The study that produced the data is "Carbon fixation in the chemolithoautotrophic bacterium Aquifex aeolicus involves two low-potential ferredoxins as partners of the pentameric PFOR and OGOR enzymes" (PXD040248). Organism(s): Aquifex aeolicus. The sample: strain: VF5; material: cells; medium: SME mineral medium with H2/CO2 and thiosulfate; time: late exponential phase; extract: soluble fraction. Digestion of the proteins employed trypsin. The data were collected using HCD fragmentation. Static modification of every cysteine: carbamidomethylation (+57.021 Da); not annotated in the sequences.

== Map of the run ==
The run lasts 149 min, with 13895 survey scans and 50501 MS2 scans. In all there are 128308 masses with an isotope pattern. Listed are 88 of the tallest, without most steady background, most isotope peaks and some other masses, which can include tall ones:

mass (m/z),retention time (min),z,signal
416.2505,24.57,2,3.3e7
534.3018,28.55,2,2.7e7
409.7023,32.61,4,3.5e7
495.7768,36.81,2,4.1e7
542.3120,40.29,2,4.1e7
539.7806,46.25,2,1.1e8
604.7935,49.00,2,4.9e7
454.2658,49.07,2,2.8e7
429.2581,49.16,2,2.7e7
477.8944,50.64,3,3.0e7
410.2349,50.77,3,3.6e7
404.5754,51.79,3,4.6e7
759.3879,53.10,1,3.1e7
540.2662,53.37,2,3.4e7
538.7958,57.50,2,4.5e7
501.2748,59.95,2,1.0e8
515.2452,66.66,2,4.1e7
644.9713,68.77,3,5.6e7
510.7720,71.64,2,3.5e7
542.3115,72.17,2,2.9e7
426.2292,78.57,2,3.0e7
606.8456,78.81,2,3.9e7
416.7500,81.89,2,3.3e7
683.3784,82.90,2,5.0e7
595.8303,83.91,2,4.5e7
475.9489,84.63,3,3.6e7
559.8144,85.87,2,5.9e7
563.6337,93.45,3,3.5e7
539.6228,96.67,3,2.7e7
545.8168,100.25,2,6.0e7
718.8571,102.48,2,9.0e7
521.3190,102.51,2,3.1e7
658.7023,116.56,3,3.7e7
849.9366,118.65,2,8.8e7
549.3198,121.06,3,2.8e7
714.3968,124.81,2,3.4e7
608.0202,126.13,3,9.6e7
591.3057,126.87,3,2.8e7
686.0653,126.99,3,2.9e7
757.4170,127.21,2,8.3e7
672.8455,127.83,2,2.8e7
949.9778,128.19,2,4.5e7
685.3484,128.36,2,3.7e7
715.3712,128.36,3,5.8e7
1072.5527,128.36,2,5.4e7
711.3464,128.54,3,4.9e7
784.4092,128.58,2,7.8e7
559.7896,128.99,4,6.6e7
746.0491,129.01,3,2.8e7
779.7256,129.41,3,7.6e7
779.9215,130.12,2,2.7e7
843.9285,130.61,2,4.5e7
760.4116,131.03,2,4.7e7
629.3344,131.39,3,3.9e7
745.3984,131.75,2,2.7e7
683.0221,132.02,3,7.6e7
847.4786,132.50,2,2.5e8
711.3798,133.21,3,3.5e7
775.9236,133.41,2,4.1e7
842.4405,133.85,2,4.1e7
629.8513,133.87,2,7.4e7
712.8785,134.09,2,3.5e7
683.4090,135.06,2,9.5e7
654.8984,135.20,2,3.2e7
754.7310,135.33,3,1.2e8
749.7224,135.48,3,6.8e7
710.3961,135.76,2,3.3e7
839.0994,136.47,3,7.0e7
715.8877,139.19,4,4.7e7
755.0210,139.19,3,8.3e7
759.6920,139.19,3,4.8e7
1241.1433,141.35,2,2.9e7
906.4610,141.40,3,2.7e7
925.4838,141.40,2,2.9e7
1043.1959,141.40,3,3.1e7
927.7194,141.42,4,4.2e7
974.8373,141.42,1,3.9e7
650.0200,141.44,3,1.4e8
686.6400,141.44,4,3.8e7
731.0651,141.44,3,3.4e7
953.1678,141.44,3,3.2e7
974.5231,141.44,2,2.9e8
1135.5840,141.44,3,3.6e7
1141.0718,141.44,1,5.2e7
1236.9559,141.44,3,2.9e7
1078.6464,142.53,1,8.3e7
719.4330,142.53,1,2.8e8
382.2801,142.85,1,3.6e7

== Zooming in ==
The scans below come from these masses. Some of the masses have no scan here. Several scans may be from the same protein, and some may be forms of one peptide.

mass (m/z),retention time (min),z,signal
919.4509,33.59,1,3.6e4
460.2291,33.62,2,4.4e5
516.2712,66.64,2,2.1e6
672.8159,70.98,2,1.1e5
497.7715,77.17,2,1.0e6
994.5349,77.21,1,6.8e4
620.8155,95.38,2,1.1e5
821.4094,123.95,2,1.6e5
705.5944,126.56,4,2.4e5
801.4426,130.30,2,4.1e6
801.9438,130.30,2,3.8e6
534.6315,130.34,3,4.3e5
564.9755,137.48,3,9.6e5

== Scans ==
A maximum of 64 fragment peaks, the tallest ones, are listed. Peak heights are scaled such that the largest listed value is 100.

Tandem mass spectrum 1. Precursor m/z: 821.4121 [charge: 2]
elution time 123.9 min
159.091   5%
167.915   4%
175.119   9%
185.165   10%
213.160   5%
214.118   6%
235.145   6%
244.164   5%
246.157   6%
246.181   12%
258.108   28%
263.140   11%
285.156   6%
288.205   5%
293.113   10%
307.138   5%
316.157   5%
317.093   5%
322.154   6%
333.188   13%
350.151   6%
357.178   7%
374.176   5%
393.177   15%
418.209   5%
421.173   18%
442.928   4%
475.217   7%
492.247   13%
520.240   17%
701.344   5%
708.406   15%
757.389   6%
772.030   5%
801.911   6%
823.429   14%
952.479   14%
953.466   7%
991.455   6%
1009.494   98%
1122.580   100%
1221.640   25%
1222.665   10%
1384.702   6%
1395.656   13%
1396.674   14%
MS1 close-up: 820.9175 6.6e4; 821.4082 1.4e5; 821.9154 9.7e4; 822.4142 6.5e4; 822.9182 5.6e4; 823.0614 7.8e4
Suggested sequence: GAEYVLGEDYVLSAR
P(correct): 0.99
Lower-ranked matches: nothing close
Fragment annotation:
  175.119 y1
  185.165 int(VL-CO)
  213.160 int(VL)
  235.145 int(YV-CO)
  246.157 y2
  258.108 b3
  263.140 int(YV)
  293.113 int(EY)
  316.157 y3-NH3
  333.188 y3
  393.177 a4
  421.173 b4
  492.247 a5
  520.240 b5
  708.406 y6
  757.389 y13++
  823.429 y7
  952.479 y8
  1009.494 y9
  1122.580 y10
  1221.640 y11
  1384.702 y12
  1396.674 b13

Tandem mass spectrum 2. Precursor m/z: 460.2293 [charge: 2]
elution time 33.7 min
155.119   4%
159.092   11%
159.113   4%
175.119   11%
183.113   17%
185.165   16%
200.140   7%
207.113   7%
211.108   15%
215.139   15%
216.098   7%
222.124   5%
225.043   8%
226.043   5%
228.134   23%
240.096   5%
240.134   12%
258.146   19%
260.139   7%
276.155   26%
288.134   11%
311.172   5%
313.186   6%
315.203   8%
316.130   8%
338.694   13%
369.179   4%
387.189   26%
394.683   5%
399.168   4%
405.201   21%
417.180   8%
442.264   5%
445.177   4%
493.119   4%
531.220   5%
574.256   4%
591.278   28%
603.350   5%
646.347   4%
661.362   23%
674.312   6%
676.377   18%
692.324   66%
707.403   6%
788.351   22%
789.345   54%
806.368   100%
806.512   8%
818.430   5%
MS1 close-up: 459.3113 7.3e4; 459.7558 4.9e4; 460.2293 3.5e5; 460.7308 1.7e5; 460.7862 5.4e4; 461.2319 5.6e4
Suggested sequence: INTWEEK
P(correct): 0.99
Lower-ranked matches: nothing close
Fragment annotation:
  159.092 immonium W
  200.140 a2
  211.108 b2-NH3
  216.098 int(NT)
  228.134 b2
  258.146 y2-H2O
  260.139 int(TW-CO)
  276.155 y2
  288.134 int(TW)
  311.172 b3-H2O
  316.130 int(WE)
  387.189 y3-H2O
  394.683 y6-H2O++
  399.168 int(TWE-H2O)
  405.201 y3
  417.180 int(TWE)
  531.220 int(NTWE)
  574.256 y4-NH3
  591.278 y4
  674.312 y5-H2O
  692.324 y5
  788.351 y6-H2O
  789.345 y6-NH3
  806.368 y6

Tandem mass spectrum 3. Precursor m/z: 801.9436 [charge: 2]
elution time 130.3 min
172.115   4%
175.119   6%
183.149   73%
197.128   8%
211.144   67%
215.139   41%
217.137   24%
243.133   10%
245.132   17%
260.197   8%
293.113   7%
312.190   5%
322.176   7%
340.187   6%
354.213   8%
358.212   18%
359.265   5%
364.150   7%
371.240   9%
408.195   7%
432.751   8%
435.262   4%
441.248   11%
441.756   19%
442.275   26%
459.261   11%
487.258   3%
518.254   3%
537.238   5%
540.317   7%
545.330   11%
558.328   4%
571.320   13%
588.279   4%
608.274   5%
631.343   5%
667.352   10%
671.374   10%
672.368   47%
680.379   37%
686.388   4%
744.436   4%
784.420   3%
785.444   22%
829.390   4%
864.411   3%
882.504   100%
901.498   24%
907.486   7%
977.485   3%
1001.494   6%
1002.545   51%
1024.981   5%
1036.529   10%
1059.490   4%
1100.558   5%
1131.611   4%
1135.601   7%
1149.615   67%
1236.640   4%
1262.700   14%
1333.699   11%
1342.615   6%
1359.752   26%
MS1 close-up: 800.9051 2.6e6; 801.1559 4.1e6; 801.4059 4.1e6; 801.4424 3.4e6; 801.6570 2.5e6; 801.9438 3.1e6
Suggested sequence: EIPLFTVQEGEVLK selected as M+1
P(correct): 0.99
Lower-ranked matches: nothing close
Fragment annotation:
  215.139 a2
  243.133 b2
  260.197 y2
  312.190 a3
  322.176 b3-H2O
  340.187 b3
  358.212 int(PLF)
  359.265 y3
  435.262 b4-H2O
  459.261 int(PLFT)
  545.330 y5
  558.328 int(PLFTV)
  671.374 y12-H2O++
  680.379 y12++
  686.388 int(PLFTVQ)
  784.420 y7-H2O
  901.498 y8
  1002.545 y9
  1131.611 y10-H2O
  1149.615 y10
  1262.700 y11
  1359.752 y12

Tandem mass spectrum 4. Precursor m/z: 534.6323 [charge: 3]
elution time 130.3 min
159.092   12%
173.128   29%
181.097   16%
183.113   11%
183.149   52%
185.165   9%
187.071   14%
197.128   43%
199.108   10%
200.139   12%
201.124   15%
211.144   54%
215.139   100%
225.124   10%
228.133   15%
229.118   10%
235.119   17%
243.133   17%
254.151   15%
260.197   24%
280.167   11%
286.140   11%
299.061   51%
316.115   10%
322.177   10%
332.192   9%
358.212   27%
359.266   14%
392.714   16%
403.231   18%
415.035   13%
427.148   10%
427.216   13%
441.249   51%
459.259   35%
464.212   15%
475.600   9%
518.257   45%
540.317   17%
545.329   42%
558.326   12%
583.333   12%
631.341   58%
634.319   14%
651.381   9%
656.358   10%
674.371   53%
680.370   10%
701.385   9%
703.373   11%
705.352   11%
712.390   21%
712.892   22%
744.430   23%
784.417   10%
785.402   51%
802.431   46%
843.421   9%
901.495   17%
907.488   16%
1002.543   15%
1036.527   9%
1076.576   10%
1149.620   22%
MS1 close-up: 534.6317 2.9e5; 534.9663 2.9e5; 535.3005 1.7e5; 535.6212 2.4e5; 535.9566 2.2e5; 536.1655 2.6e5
Suggested sequence: EIPLFTVQEGEVLK
P(correct): 0.99
Lower-ranked matches: nothing close
Fragment annotation:
  215.139 a2
  225.124 b2-H2O
  243.133 b2
  260.197 y2
  286.140 int(GEV)
  316.115 int(EGE)
  322.177 b3-H2O
  358.212 int(PLF)
  359.266 y3
  392.714 y7-H2O++
  459.259 int(PLFT)
  545.329 y5
  558.326 int(PLFTV)
  656.358 y6-H2O
  674.371 y6
  680.370 y12++
  701.385 b6
  784.417 y7-H2O
  785.402 y7-NH3
  802.431 y7
  901.495 y8
  1002.543 y9
  1149.620 y10

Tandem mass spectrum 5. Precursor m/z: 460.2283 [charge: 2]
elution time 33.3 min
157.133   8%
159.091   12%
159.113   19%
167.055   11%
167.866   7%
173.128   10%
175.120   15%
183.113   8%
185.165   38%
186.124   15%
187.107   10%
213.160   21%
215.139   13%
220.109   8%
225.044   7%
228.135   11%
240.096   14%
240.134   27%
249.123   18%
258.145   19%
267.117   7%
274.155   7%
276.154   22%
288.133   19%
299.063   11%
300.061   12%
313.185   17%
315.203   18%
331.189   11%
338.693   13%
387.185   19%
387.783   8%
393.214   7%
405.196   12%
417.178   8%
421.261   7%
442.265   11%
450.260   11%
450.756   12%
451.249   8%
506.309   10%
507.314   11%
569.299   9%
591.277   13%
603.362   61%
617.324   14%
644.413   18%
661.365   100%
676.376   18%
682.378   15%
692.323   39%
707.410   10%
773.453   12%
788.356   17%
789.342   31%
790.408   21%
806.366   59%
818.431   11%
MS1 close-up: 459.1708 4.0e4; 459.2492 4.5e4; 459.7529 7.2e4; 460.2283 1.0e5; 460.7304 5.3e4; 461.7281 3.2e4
Same precursor as scan 2 and at about the same time. Shared peaks include that scan's b2, y2, y3, y4, y5 and y6.
Suggested sequence: INTWEEK
P(correct): 0.99
Lower-ranked matches: nothing close
Fragment annotation:
  159.091 immonium W
  228.135 b2
  258.145 y2-H2O
  276.154 y2
  387.185 y3-H2O
  405.196 y3
  417.178 int(TWE)
  591.277 y4
  692.323 y5
  788.356 y6-H2O
  789.342 y6-NH3
  806.366 y6

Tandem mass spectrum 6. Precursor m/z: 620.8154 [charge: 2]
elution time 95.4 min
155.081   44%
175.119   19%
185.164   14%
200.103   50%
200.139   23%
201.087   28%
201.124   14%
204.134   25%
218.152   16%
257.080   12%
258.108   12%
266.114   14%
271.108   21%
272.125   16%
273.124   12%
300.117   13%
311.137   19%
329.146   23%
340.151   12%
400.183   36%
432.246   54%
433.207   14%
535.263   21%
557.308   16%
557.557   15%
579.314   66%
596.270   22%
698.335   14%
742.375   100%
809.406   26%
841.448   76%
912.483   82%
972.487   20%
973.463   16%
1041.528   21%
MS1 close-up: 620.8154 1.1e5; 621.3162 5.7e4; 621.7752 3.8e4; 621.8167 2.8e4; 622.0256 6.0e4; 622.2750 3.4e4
Suggested sequence: AGAEAVYFGLDK
P(correct): 0.99
Lower-ranked matches: nothing close
Fragment annotation:
  200.103 b3
  201.087 int(AE)
  258.108 int(GAE)
  272.125 int(AEA)
  311.137 b4-H2O
  329.146 b4
  400.183 b5
  432.246 y4
  433.207 int(FGLD)
  579.314 y5
  742.375 y6
  841.448 y7
  912.483 y8
  1041.528 y9

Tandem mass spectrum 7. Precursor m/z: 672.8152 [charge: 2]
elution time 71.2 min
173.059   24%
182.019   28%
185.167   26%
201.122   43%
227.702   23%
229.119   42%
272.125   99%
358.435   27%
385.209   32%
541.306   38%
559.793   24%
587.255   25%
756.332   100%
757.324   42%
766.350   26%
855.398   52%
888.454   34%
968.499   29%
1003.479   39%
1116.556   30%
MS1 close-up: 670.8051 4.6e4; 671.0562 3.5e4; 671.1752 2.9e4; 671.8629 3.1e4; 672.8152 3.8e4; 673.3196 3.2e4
Suggested sequence: no confident match

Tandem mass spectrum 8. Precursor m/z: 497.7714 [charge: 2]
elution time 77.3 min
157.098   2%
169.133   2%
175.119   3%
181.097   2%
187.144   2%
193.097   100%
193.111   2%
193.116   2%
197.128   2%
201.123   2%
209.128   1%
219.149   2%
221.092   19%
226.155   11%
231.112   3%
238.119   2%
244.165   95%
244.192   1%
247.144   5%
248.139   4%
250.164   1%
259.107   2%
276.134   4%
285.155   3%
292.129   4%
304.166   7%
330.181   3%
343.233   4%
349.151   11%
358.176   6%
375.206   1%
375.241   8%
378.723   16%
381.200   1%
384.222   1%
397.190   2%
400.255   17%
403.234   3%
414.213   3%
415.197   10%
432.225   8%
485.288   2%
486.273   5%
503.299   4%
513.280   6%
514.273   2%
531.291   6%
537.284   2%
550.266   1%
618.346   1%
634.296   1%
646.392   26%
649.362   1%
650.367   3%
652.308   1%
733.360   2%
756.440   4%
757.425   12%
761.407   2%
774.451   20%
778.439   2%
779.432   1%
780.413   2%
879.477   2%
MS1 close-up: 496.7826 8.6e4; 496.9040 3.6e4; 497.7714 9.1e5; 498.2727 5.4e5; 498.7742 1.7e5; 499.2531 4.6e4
Suggested sequence: GYQFVGVPK
P(correct): 0.99
Lower-ranked matches: nothing close
Fragment annotation:
  157.098 int(VG)
  169.133 int(VP-CO)
  193.097 a2
  197.128 int(VP)
  219.149 int(FV-CO)
  221.092 b2
  226.155 y2-H2O
  244.165 y2
  247.144 int(FV)
  248.139 int(QF-CO)
  250.164 y5++
  276.134 int(QF)
  292.129 int(YQ)
  304.166 int(FVG)
  343.233 y3
  349.151 b3
  375.206 int(QFV)
  400.255 y4
  403.234 int(FVGV)
  432.225 int(QFVG)
  634.296 b6-H2O
  646.392 y6
  652.308 b6
  733.360 b7-H2O
  757.425 y7-NH3
  774.451 y7

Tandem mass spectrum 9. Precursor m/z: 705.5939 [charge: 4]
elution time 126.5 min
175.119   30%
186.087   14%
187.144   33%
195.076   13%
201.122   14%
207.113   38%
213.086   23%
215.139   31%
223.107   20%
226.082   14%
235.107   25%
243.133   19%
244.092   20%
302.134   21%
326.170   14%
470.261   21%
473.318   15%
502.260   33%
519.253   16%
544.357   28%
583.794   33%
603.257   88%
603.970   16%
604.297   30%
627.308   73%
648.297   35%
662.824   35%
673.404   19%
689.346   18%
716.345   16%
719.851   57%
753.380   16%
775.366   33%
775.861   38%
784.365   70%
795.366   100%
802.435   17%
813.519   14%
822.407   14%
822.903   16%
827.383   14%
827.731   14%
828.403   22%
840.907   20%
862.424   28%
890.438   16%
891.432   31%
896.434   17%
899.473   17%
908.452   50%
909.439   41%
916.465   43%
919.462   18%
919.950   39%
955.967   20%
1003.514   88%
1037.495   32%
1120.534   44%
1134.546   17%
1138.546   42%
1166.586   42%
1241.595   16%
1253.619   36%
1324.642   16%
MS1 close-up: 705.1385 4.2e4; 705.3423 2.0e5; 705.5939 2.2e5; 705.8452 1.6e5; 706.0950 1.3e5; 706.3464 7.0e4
Suggested sequence: no reliable match

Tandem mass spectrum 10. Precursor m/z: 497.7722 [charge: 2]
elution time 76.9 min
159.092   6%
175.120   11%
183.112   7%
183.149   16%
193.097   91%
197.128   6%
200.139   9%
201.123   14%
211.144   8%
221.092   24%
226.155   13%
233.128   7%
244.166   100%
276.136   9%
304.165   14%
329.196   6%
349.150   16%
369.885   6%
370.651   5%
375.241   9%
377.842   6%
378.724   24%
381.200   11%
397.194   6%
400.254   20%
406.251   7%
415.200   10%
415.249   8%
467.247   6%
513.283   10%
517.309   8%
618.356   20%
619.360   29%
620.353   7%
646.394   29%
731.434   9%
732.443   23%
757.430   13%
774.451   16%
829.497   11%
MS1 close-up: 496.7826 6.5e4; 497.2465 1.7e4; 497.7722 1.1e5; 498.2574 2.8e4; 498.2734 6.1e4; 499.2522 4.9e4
Same precursor as scan 8 and at about the same time. Recurring here: that scan's b2, b3, y2, y4, y6 and y7.
Suggested sequence: GYQFVGVPK
P(correct): 0.99
Lower-ranked matches: nothing close
Fragment annotation:
  193.097 a2
  197.128 int(VP)
  221.092 b2
  226.155 y2-H2O
  244.166 y2
  276.136 int(QF)
  304.165 int(FVG)
  349.150 b3
  400.254 y4
  646.394 y6
  757.430 y7-NH3
  774.451 y7

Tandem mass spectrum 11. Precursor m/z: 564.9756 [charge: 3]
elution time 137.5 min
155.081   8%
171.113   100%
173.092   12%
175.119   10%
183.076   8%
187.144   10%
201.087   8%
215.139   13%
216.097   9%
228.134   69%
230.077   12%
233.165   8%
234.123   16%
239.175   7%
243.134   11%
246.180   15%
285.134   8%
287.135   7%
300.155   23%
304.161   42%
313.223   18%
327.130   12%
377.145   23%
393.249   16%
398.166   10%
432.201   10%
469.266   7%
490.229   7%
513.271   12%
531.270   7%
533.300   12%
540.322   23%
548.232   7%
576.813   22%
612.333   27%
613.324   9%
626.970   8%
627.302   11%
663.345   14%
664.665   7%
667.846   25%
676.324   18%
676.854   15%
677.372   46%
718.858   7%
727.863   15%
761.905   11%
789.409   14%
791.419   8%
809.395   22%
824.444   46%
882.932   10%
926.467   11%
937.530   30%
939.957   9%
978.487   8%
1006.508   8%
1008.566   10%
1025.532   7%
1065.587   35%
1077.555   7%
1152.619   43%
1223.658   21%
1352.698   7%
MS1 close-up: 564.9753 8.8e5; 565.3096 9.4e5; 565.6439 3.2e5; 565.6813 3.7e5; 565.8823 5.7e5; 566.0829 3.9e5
Suggested sequence: GLGLEASGALFHFFVK
P(correct): 0.99
Lower-ranked matches: nothing close
Fragment annotation:
  171.113 b2
  173.092 int(EA-CO)
  183.076 int(EA-H2O)
  201.087 int(EA)
  215.139 int(LE-CO)
  216.097 int(ASG)
  228.134 b3
  243.134 int(LE)
  246.180 y2
  285.134 int(FH)
  287.135 int(ASGA)
  300.155 int(GLE)
  393.249 y3
  432.201 int(FHF)
  469.266 y7++
  531.270 int(HFFV)
  533.300 y9++
  540.322 y4
  576.813 y10++
  612.333 y11++
  667.846 y12-H2O++
  676.854 y12++
  677.372 y5
  761.905 y14++
  824.444 y6
  937.530 y7
  1008.566 y8
  1065.587 y9
  1152.619 y10
  1223.658 y11
  1352.698 y12
Probably co-isolated: NDFLETLLNFYEGKDVHIKEDER, charge 5, m/z 565.68; its peaks: y1 175.119, b2 230.077, y2 304.161, b3 377.145, b4 490.229, y4 548.232, y5 676.324, y6 789.409, y7 926.467, y8 1025.532

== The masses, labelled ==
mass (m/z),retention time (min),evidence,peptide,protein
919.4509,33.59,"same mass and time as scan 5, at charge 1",INTWEEK,nox
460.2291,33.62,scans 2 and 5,INTWEEK,nox
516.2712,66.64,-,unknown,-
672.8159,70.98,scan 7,unknown,-
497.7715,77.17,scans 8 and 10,GYQFVGVPK,nox
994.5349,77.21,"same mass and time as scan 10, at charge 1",GYQFVGVPK,nox
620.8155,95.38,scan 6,AGAEAVYFGLDK,col
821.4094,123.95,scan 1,GAEYVLGEDYVLSAR,col
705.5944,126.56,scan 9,unknown,-
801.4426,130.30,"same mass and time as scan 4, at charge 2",EIPLFTVQEGEVLK,nox
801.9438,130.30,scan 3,EIPLFTVQEGEVLK selected as M+1,nox
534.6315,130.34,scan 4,EIPLFTVQEGEVLK,nox
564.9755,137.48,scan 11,GLGLEASGALFHFFVK,nox

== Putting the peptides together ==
- Scans 1 and 6: 2 peptides of Collagenase (col, O67129). These scans cover residues 22-33 and 211-225 of its 409 residues.
- Scans 2, 3, 4, 5, 8, 10 and 11: 4 peptides of NADH oxidase (nox, O67007). These scans cover residues 378-386, 403-409, 415-430 and 457-470 of its 474 residues.